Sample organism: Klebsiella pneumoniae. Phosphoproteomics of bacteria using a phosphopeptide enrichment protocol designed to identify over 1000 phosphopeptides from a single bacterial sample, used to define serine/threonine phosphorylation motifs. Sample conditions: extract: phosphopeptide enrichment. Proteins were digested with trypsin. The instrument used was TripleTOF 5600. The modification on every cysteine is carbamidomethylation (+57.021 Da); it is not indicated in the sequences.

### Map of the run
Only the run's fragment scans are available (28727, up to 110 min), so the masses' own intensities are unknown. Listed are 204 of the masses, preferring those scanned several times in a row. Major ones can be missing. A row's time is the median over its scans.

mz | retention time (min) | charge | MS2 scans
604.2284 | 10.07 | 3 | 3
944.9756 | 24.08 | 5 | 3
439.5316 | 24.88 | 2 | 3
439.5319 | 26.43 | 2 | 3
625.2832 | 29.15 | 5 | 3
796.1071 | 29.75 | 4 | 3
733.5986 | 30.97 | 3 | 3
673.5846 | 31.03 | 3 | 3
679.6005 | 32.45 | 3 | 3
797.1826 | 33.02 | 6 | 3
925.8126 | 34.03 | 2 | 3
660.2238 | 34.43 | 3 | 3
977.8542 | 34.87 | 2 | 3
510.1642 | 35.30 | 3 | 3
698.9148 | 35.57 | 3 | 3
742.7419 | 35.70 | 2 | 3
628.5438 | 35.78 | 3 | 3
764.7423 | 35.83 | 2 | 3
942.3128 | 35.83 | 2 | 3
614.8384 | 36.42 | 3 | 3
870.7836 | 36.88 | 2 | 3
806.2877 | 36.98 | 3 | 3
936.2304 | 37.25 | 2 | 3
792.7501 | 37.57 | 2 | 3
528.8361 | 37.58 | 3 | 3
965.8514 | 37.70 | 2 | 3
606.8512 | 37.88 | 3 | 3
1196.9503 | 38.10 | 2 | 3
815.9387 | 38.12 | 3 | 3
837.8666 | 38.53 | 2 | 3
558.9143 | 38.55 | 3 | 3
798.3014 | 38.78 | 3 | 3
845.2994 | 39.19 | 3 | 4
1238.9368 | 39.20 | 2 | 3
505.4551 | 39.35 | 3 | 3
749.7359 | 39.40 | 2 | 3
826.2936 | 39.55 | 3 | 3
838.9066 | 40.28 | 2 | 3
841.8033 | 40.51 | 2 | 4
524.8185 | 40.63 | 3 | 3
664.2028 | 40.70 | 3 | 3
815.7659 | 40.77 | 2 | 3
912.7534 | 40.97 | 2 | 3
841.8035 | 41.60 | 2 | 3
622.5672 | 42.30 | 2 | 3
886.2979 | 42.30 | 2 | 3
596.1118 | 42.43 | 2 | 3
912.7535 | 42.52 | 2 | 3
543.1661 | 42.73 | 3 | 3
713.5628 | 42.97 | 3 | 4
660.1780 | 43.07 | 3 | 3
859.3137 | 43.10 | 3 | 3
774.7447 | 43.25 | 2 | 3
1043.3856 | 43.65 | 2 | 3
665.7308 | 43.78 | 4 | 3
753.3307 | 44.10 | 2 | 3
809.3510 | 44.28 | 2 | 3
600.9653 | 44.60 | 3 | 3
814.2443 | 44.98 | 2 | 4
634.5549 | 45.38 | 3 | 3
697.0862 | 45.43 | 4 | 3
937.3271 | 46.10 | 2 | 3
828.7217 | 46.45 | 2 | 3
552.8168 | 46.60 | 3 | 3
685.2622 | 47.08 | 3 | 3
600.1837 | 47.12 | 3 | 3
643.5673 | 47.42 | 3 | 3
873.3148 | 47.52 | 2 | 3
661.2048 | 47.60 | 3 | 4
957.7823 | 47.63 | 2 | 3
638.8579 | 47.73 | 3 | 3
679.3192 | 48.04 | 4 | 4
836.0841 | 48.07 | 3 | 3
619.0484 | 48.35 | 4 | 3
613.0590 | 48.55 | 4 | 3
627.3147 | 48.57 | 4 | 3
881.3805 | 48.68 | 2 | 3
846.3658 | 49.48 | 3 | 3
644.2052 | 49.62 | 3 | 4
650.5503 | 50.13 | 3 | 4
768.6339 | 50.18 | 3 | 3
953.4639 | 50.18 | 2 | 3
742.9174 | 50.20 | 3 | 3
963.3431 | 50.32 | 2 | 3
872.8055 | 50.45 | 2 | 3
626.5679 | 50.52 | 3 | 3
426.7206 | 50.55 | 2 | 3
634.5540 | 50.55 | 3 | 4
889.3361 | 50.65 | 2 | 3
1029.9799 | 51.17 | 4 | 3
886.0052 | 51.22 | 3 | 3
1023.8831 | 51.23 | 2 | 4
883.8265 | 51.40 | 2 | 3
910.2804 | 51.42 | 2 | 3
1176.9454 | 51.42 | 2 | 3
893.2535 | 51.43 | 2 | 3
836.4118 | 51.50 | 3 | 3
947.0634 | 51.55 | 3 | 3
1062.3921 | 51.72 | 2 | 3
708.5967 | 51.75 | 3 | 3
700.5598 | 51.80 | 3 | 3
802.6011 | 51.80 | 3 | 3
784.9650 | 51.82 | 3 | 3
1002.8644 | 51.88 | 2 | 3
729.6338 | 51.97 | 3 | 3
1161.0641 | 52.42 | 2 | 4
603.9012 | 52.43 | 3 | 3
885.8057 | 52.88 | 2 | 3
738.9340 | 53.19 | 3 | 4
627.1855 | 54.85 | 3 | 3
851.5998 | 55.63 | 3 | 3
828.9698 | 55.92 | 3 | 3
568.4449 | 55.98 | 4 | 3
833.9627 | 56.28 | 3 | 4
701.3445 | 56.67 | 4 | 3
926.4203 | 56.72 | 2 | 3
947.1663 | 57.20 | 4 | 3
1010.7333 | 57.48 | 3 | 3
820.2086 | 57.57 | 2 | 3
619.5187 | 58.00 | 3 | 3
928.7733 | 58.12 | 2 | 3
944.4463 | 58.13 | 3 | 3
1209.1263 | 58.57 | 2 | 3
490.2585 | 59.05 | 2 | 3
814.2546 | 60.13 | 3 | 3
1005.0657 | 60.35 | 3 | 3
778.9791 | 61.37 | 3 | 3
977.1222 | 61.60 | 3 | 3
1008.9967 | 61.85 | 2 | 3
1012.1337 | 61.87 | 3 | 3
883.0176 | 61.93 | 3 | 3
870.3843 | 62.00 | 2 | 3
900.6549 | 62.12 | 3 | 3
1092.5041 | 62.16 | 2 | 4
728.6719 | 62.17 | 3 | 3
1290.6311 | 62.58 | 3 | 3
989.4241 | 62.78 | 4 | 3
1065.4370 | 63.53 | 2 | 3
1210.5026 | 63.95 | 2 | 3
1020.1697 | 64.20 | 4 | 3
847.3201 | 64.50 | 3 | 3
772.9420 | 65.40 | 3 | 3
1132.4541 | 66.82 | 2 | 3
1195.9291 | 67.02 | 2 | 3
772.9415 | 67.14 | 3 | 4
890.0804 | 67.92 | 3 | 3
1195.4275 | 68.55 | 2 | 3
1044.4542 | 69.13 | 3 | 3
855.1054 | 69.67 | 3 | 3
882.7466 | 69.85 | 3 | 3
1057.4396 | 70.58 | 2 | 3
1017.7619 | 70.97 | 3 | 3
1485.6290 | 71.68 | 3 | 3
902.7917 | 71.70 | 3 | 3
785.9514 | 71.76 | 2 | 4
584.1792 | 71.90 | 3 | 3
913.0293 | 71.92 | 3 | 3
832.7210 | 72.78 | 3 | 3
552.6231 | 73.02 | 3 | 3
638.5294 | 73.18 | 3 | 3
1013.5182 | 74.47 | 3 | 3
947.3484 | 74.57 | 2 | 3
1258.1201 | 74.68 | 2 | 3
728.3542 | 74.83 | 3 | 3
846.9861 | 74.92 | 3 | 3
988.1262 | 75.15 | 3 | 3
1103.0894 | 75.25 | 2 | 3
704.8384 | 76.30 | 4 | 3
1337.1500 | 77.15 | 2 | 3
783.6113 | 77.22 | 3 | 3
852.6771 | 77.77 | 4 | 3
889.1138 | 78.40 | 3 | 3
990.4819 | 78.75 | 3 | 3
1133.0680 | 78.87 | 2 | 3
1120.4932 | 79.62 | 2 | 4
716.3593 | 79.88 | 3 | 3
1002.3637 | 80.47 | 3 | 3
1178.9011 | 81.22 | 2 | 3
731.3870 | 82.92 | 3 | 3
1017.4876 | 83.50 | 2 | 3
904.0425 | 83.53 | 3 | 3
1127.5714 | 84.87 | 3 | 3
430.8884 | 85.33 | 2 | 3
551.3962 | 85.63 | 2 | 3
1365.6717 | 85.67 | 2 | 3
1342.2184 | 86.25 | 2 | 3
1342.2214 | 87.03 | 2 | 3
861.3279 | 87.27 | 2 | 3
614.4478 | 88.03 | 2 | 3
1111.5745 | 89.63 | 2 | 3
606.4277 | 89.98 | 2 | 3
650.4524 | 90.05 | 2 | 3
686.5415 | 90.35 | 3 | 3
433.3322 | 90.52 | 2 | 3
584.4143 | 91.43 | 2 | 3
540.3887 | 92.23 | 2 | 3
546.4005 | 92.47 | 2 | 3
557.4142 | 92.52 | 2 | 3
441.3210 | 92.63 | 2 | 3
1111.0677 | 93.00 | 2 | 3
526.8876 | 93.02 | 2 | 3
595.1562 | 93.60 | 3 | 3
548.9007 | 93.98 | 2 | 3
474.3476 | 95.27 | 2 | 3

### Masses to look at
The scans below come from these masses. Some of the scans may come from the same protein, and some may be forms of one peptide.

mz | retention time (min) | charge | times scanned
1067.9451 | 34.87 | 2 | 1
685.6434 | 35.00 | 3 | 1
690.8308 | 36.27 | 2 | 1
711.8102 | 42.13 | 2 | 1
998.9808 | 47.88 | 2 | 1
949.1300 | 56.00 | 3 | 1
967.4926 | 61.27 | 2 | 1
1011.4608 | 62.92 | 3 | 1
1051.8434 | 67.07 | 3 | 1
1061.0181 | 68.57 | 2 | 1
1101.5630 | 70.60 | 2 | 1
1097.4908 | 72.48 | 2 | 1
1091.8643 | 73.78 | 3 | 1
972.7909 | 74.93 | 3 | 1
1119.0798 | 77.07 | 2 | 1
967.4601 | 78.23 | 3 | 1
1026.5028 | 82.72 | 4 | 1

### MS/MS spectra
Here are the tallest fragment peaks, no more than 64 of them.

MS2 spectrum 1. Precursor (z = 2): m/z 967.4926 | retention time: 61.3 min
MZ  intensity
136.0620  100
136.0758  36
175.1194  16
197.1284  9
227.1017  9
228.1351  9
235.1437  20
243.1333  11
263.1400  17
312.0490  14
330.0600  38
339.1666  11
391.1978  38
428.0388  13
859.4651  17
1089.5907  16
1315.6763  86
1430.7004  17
Fragment matches:
| m/z | ion |
|---|---|
| 1315.6763 | y(11) |
| 391.1978 | b(3) |
| 136.0758 | Imm-Y |
| 235.1437 | a(2) |
| 859.4651 | y(7) |
| 1430.7004 | y(12) |
| 263.1400 | b(2) |
| 175.1194 | y(1) |
| 243.1333 | LE internal |
| 227.1017 | PE internal |
| 228.1351 | VQ internal |
Likeliest peptide: YVQIDPEMVSVQLEQR
Estimated probability: 0.90
Protein: Cell division topological specificity factor (minE, A6TAX5)

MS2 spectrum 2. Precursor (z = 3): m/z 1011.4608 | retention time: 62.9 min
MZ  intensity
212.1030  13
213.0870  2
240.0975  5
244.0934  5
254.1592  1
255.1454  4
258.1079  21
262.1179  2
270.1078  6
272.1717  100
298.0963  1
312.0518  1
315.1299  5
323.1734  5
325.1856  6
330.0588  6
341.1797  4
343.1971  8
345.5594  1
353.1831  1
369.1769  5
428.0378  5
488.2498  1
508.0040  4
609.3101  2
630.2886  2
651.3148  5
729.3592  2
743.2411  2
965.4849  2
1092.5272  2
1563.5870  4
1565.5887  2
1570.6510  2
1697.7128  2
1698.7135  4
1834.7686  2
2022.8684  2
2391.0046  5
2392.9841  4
Fragment matches:
| m/z | ion |
|---|---|
| 272.1717 | y(2) |
| 258.1079 | b(3) |
| 270.1078 | PDG internal |
| 244.0934 | NE internal |
| 651.3148 | y(5) |
| 369.1769 | PDGV internal |
| 240.0975 | b(3)-H2O |
| 255.1454 | y(2)-NH3 |
| 1698.7135 | y(14) iso1 |
| 1834.7686 | y(15) |
| 213.0870 | PD internal |
| 1092.5272 | y(9) |
| 1697.7128 | y(14) |
| 630.2886 | PDGVFN internal |
| 262.1179 | FN internal |
| 353.1831 | b(4)-H2O |
| 488.2498 | y(4) |
| 298.0963 | HC internal |
| 254.1592 | y(2)-H2O |
Likeliest peptide: EAGLPDGVFNVVHCSNEDAEQLYTDPR
Estimated probability: 0.90
Protein: methylmalonate-semialdehyde dehydrogenase (CoA acylating) (FXN67_11855, A0A5E6FL54)

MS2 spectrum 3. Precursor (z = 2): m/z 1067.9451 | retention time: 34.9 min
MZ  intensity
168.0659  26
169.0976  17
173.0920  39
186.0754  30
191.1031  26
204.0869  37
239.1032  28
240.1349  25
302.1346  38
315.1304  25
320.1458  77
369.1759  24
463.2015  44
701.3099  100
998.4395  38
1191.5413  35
Fragment matches:
| m/z | ion |
|---|---|
| 701.3099 | y(7) |
| 173.0920 | a(2) |
| 998.4395 | y(10) |
| 302.1346 | b(3) |
| 315.1304 | y(3)-H2O |
| 240.1349 | AAP internal |
| 369.1759 | AAPE internal |
Likeliest peptide: EATEQT[Phospho]PSAAAPEAPAAEQGE
Estimated probability: 0.45
Other contenders: EATEQTPS[Phospho]AAAPEAPAAEQGE - 0.15; something unlisted - 0.40
The site of the modification is ambiguous.
Protein: Polyribonucleotide nucleotidyltransferase (pnp, A6TEI3), if the peptide is right

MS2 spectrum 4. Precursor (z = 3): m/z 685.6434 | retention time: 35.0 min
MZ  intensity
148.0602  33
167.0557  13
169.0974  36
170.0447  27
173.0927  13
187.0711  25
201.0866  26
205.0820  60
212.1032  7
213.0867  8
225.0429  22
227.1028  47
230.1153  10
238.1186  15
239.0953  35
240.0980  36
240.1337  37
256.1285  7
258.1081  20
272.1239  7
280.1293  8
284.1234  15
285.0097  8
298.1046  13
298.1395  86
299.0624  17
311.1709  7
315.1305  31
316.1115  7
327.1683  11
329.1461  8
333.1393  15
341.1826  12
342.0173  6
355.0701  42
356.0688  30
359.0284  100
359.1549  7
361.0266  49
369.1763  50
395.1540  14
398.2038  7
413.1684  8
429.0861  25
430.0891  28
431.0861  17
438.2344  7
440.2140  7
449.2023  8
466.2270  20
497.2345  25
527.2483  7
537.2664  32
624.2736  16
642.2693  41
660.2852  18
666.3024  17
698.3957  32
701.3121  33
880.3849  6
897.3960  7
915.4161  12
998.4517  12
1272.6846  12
Fragment matches:
| m/z | ion |
|---|---|
| 298.1395 | APE internal |
| 205.0820 | y(2) |
| 369.1763 | AAPE internal |
| 642.2693 | b(6)-H2O |
| 240.1337 | AAP internal |
| 701.3121 | y(7) |
| 148.0602 | y(1) |
| 537.2664 | PEAPAA internal |
| 315.1305 | y(3)-H2O |
| 201.0866 | b(2) |
| 497.2345 | PAAEQ internal |
| 187.0711 | y(2)-H2O |
| 466.2270 | PEAPA internal |
| 660.2852 | b(6) |
| 333.1393 | y(3) |
| 238.1186 | PSA-H2O internal |
| 284.1234 | b(3)-H2O |
| 173.0927 | a(2) |
| 998.4517 | y(10) |
| 915.4161 | b(9) |
| 327.1683 | QTP internal |
| 230.1153 | SAA internal |
| 413.1684 | b(4)-H2O |
| 280.1293 | APE-H2O internal |
| 329.1461 | AEQ internal |
| 359.1549 | TEQ internal |
| 212.1032 | SAA-H2O internal |
| 897.3960 | b(9)-H2O |
| 256.1285 | PSA internal |
| 272.1239 | AAE internal |
| 398.2038 | PSAAA internal |
| 316.1115 | y(3)-NH3 |
| 311.1709 | AAAP internal |
Likeliest peptide: EATEQTPSAAAPEAPAAEQGE
Estimated probability: 0.90
Protein: Polyribonucleotide nucleotidyltransferase (pnp, A6TEI3)

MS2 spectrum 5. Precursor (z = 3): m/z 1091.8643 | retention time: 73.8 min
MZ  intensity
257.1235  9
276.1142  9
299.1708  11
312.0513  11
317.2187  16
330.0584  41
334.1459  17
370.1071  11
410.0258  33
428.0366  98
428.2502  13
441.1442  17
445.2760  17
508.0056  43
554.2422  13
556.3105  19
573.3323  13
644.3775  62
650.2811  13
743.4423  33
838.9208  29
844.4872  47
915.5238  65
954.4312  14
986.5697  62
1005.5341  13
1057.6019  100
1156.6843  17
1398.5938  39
Fragment matches:
| m/z | ion |
|---|---|
| 1057.6019 | y(11) |
| 915.5238 | y(9) |
| 986.5697 | y(10) |
| 644.3775 | y(6) |
| 844.4872 | y(8) |
| 1398.5938 | b(14) |
| 743.4423 | y(7) |
| 556.3105 | y(5)-NH3 |
| 1156.6843 | y(12) |
| 445.2760 | y(4) |
| 317.2187 | y(3) |
| 573.3323 | y(5) |
| 428.2502 | y(4)-NH3 |
| 299.1708 | VAQ internal |
| 257.1235 | QQ internal |
Likeliest peptide: DSSQPAGTVHDM[Oxidation]GVFASLDDAVAAATVAQQGLK
Estimated probability: 0.90
Protein: Aldehyde dehydrogenase EutE (ETE75_05585, A0A483JEA9)

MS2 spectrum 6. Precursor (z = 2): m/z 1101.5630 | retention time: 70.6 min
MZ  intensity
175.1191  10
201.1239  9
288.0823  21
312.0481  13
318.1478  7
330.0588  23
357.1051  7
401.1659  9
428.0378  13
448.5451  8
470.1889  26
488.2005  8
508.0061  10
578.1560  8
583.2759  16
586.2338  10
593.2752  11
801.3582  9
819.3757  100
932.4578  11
Fragment matches:
| m/z | ion |
|---|---|
| 819.3757 | y(7) |
| 470.1889 | b(5)-H2O |
| 288.0823 | b(3) |
| 583.2759 | b(6)-H2O |
| 593.2752 | y(5) |
| 932.4578 | y(8) |
| 586.2338 | PETEE internal |
| 401.1659 | b(4) |
| 801.3582 | y(7)-H2O |
| 201.1239 | IS internal |
| 488.2005 | b(5) |
Likeliest peptide: DGDISILELNVTLPETEESK
Estimated probability: 0.90
Protein: Cell division topological specificity factor (minE, A6TAX5)

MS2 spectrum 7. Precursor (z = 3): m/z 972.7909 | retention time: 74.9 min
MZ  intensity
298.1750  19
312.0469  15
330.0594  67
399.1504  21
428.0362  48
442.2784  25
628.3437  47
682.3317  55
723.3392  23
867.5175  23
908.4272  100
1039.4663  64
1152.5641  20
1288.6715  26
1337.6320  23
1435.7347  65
Fragment matches:
| m/z | ion |
|---|---|
| 908.4272 | y(10) |
| 1039.4663 | y(11) |
| 682.3317 | b(6) |
| 1337.6320 | y(14) |
| 723.3392 | y(7) |
| 399.1504 | PDAD internal |
| 1152.5641 | y(12) |
Likeliest peptide: NHAIVM[Oxidation]PDADLDATVNAIMGGAFGSAGER
Estimated probability: 0.60
Other contenders: something unlisted - 0.40
Protein: methylmalonate-semialdehyde dehydrogenase (CoA acylating) (FXN67_11855, A0A5E6FL54), if the peptide is right

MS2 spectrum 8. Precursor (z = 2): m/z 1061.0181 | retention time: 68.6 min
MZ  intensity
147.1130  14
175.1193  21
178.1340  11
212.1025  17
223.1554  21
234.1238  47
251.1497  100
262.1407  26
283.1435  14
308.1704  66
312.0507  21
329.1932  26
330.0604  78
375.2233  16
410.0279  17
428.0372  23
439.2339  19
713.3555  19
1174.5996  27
Fragment matches:
| m/z | ion |
|---|---|
| 251.1497 | b(2) |
| 308.1704 | b(3) |
| 262.1407 | y(2) |
| 223.1554 | a(2) |
| 375.2233 | y(3) |
| 147.1130 | y(1) |
Likeliest peptide: LHGWFYDIETGDIQALDK
Estimated probability: 0.90
Protein: Carbonic anhydrase (cynT, A0ABD7NMD9)

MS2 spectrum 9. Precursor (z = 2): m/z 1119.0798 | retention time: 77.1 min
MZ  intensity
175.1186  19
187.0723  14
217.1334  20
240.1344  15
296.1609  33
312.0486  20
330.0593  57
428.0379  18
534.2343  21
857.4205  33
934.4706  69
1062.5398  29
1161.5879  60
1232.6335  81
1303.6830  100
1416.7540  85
Fragment matches:
| m/z | ion |
|---|---|
| 1303.6830 | b(13) |
| 1416.7540 | y(13) |
| 1232.6335 | y(11) |
| 934.4706 | b(9) |
| 1161.5879 | y(10) |
| 1062.5398 | y(9) |
| 175.1186 | y(1) |
Likeliest peptide: VGATDYTILAAVQGSELELMR
Estimated probability: 0.90
Protein: Isoleucine--tRNA ligase (ileS_1, A0A377WC65)

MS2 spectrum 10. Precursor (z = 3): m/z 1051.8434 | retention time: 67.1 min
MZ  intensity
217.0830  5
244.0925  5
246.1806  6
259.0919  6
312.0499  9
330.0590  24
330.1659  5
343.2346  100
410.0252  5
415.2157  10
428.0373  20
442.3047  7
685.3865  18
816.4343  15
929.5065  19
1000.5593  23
Fragment matches:
| m/z | ion |
|---|---|
| 343.2346 | y(3) |
| 1000.5593 | y(10) |
| 929.5065 | y(9) |
| 685.3865 | y(7) |
| 816.4343 | y(8) |
| 415.2157 | b(4) |
| 442.3047 | y(4) |
| 246.1806 | y(2) |
| 330.1659 | SEI internal |
| 217.0830 | SE internal |
| 244.0925 | DAG internal |
Likeliest peptide: VVSEITESNGSSSMASVCGASLALMDAGVPVK
Estimated probability: 0.90
Protein: Polyribonucleotide nucleotidyltransferase (pnp, A6TEI3)

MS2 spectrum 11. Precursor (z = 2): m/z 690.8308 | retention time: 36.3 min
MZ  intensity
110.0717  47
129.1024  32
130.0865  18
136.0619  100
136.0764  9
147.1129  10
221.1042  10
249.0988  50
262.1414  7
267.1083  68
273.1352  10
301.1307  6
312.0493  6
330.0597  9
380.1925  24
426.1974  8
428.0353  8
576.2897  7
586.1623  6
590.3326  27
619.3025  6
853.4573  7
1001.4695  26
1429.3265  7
Fragment matches:
| m/z | ion |
|---|---|
| 267.1083 | b(2) |
| 249.0988 | b(2)-H2O |
| 110.0717 | Imm-H |
| 129.1024 | y(1)-H2O |
| 1001.4695 | y(8) |
| 380.1925 | b(3) |
| 130.0865 | y(1)-NH3 |
| 147.1129 | y(1) |
| 426.1974 | PAEQ internal |
| 262.1414 | y(2) |
Likeliest peptide: EHIPAEQWQDK
Estimated probability: 0.90
Protein: Protein deglycase YajL (yajL, A0A7X1HSU6)

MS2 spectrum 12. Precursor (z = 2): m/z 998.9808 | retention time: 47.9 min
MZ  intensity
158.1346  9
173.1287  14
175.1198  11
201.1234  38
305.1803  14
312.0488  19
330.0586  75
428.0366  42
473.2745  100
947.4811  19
Fragment matches:
| m/z | ion |
|---|---|
| 473.2745 | y(5) |
| 201.1234 | b(2) |
| 947.4811 | y(9) |
| 305.1803 | y(3) |
| 173.1287 | a(2) |
Likeliest peptide: TVISSSNETMPVYDPATGK
Estimated probability: 0.60
Other contenders: something unlisted - 0.40
Protein: methylmalonate-semialdehyde dehydrogenase (CoA acylating) (FXN67_11855, A0A5E6FL54), if the peptide is right

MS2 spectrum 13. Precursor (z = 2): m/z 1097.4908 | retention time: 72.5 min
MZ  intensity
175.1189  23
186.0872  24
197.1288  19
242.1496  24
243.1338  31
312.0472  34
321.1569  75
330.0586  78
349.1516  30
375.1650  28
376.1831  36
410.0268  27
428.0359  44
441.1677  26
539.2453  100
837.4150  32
Fragment matches:
| m/z | ion |
|---|---|
| 539.2453 | y(4) |
| 321.1569 | a(4) |
| 376.1831 | y(3) |
| 837.4150 | y(7) |
| 349.1516 | b(4) |
| 186.0872 | b(3) |
Likeliest peptide: GGAYYSDAACEVINAIYNDK
Estimated probability: 0.90
Protein: 6-phospho-beta-glucosidase (chbF_2, A0A377V1Q5)

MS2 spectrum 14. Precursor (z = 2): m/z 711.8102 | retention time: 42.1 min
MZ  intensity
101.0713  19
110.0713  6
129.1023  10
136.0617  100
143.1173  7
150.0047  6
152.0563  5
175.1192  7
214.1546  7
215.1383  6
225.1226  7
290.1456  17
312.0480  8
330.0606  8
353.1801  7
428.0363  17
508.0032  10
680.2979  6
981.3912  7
Fragment matches:
| m/z | ion |
|---|---|
| 101.0713 | Imm-Q |
| 290.1456 | y(2) |
| 175.1192 | y(1) |
| 225.1226 | b(2)-H2O |
| 353.1801 | b(3)-H2O |
| 981.3912 | y(9) |
| 680.2979 | y(6) |
| 215.1383 | a(2) |
Likeliest peptide: ELQADADAFGDDR
Estimated probability: 0.90
Protein: DNA topoisomerase 4 subunit A (parC_1, A0A378BPR2)

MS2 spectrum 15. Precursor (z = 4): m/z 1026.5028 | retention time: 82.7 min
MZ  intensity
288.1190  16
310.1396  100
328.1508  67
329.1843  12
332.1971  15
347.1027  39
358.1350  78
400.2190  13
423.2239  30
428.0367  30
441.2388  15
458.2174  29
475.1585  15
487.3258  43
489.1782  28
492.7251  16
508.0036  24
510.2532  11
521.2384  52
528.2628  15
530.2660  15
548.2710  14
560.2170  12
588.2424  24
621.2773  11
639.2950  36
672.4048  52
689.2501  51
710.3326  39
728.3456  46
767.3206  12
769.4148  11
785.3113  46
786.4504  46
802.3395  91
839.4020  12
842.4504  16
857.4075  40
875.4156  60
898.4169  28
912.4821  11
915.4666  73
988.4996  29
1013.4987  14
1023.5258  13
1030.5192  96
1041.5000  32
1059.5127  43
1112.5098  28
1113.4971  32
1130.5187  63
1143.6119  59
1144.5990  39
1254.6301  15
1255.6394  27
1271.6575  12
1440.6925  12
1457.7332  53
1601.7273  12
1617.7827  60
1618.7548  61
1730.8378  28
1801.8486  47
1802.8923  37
Fragment matches:
| m/z | ion |
|---|---|
| 310.1396 | PET-H2O internal |
| 1030.5192 | y(9) |
| 802.3395 | b(7) |
| 358.1350 | b(3) |
| 328.1508 | PET internal |
| 1130.5187 | b(11) |
| 1617.7827 | y(14) |
| 1143.6119 | y(10) |
| 1457.7332 | y(13) |
| 672.4048 | y(6) |
| 689.2501 | b(6) |
| 1801.8486 | y(16) |
| 786.4504 | y(7) |
| 785.3113 | b(7)-NH3 |
| 487.3258 | y(4) |
| 857.4075 | y(15)-NH3 2+ |
| 347.1027 | CGE internal |
| 1113.4971 | b(11)-NH3 |
| 1730.8378 | y(15) |
| 1112.5098 | b(11)-H2O |
| 489.1782 | b(4) |
| 288.1190 | SEA internal |
| 1254.6301 | y(11)-NH3 |
| 441.2388 | PETL internal |
| 475.1585 | CGEQ internal |
| 332.1971 | AFI internal |
| 1013.4987 | y(9)-NH3 |
| 329.1843 | LSGA internal |
| 1271.6575 | y(11) |
| 1440.6925 | y(13)-NH3 |
| 560.2170 | b(5) |
| 769.4148 | y(7)-NH3 |
Likeliest peptide: NDQMAELLSGALAPETLSEAFIAICGEQLDENGQNLIK
Estimated probability: 0.90
Protein: ATP synthase subunit delta (atpH, A6TG39)

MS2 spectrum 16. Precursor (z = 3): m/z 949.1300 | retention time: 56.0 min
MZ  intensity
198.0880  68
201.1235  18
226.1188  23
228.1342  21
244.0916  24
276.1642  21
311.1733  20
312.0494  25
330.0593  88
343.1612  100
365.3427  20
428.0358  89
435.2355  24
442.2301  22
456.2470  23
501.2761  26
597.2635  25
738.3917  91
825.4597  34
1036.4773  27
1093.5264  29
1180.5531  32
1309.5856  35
Fragment matches:
| m/z | ion |
|---|---|
| 343.1612 | b(3) |
| 1180.5531 | y(12) |
| 1093.5264 | y(11) |
| 435.2355 | y(3) |
| 456.2470 | QDVI internal |
| 442.2301 | b(4) |
| 228.1342 | b(2) |
Likeliest peptide: VQDVIPQANANWTVESGSPATSSAPYR
Estimated probability: 0.90
Protein: NAD-dependent epimerase (ETE71_25565, A0A483GG98)

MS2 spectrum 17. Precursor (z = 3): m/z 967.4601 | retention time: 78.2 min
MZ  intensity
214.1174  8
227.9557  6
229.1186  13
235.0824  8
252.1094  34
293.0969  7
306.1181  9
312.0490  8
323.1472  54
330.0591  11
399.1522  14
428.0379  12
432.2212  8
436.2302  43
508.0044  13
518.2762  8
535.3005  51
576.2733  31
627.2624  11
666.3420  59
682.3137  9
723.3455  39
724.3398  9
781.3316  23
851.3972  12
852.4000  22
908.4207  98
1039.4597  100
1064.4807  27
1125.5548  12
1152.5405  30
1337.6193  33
Fragment matches:
| m/z | ion |
|---|---|
| 1039.4597 | y(11) |
| 908.4207 | y(10) |
| 666.3420 | b(6) |
| 323.1472 | b(3) |
| 535.3005 | b(5) |
| 436.2302 | b(4) |
| 723.3455 | y(7) |
| 252.1094 | b(2) |
| 1337.6193 | y(14) |
| 576.2733 | y(6) |
| 1152.5405 | y(12) |
| 1064.4807 | b(10) |
| 399.1522 | PDAD internal |
| 229.1186 | DL internal |
| 851.3972 | y(9) |
| 627.2624 | PDADLD internal |
| 682.3137 | b(13) 2+ |
| 306.1181 | b(3)-NH3 |
| 724.3398 | b(14)-NH3 2+ |
| 432.2212 | y(4) |
| 235.0824 | b(2)-NH3 |
| 214.1174 | VN internal |
| 518.2762 | b(5)-NH3 |
Likeliest peptide: NHAIVMPDADLDATVNAIMGGAFGSAGER
Estimated probability: 0.99
Protein: methylmalonate-semialdehyde dehydrogenase (CoA acylating) (FXN67_11855, A0A5E6FL54)

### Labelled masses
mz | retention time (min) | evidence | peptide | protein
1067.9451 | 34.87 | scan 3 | EATEQT[Phospho]PSAAAPEAPAAEQGE (only a guess) | pnp, if the peptide is right
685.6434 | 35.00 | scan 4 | EATEQTPSAAAPEAPAAEQGE | pnp
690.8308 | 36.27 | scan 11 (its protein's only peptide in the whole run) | EHIPAEQWQDK | yajL (rests on one peptide)
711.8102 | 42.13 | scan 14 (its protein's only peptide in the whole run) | ELQADADAFGDDR | DNA topoisomerase 4 subunit A (A0A378BPR2) (rests on one peptide)
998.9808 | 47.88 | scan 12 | TVISSSNETMPVYDPATGK (uncertain) | methylmalonate-semialdehyde dehydrogenase (CoA acylating) (A0A5E6FL54), if the peptide is right
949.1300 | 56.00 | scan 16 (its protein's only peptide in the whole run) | VQDVIPQANANWTVESGSPATSSAPYR | NAD-dependent epimerase (A0A483GG98) (rests on one peptide)
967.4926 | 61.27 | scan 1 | YVQIDPEMVSVQLEQR | minE
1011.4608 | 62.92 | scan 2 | EAGLPDGVFNVVHCSNEDAEQLYTDPR | methylmalonate-semialdehyde dehydrogenase (CoA acylating) (A0A5E6FL54)
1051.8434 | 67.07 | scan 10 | VVSEITESNGSSSMASVCGASLALMDAGVPVK | pnp
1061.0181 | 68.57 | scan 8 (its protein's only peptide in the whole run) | LHGWFYDIETGDIQALDK | cynT (rests on one peptide)
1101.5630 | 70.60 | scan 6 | DGDISILELNVTLPETEESK | minE
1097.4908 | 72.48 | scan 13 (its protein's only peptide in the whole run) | GGAYYSDAACEVINAIYNDK | 6-phospho-beta-glucosidase (A0A377V1Q5) (rests on one peptide)
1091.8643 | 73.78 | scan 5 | DSSQPAGTVHDM[Oxidation]GVFASLDDAVAAATVAQQGLK | Aldehyde dehydrogenase EutE (A0A483JEA9)
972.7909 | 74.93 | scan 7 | NHAIVM[Oxidation]PDADLDATVNAIMGGAFGSAGER (uncertain) | methylmalonate-semialdehyde dehydrogenase (CoA acylating) (A0A5E6FL54), if the peptide is right
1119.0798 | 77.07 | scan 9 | VGATDYTILAAVQGSELELMR | Isoleucine--tRNA ligase (A0A377WC65)
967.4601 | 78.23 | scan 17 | NHAIVMPDADLDATVNAIMGGAFGSAGER | methylmalonate-semialdehyde dehydrogenase (CoA acylating) (A0A5E6FL54)
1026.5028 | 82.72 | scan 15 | NDQMAELLSGALAPETLSEAFIAICGEQLDENGQNLIK | atpH

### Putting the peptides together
- Scans 1 and 6: 2 peptides of Cell division topological specificity factor (minE, A6TAX5). These scans cover residues 53-88 of its 89 residues.
- Scans 2 and 17: 2 peptides of methylmalonate-semialdehyde dehydrogenase (CoA acylating) (FXN67_11855, A0A5E6FL54). These scans cover residues 191-217 and 252-280 of its 501 residues. Scans 7 and 12 may belong here too.
- Scans 4 and 10: 2 peptides of Polyribonucleotide nucleotidyltransferase (pnp, A6TEI3). These scans cover residues 427-458 and 691-711 of its 711 residues. Scan 3 may belong here too.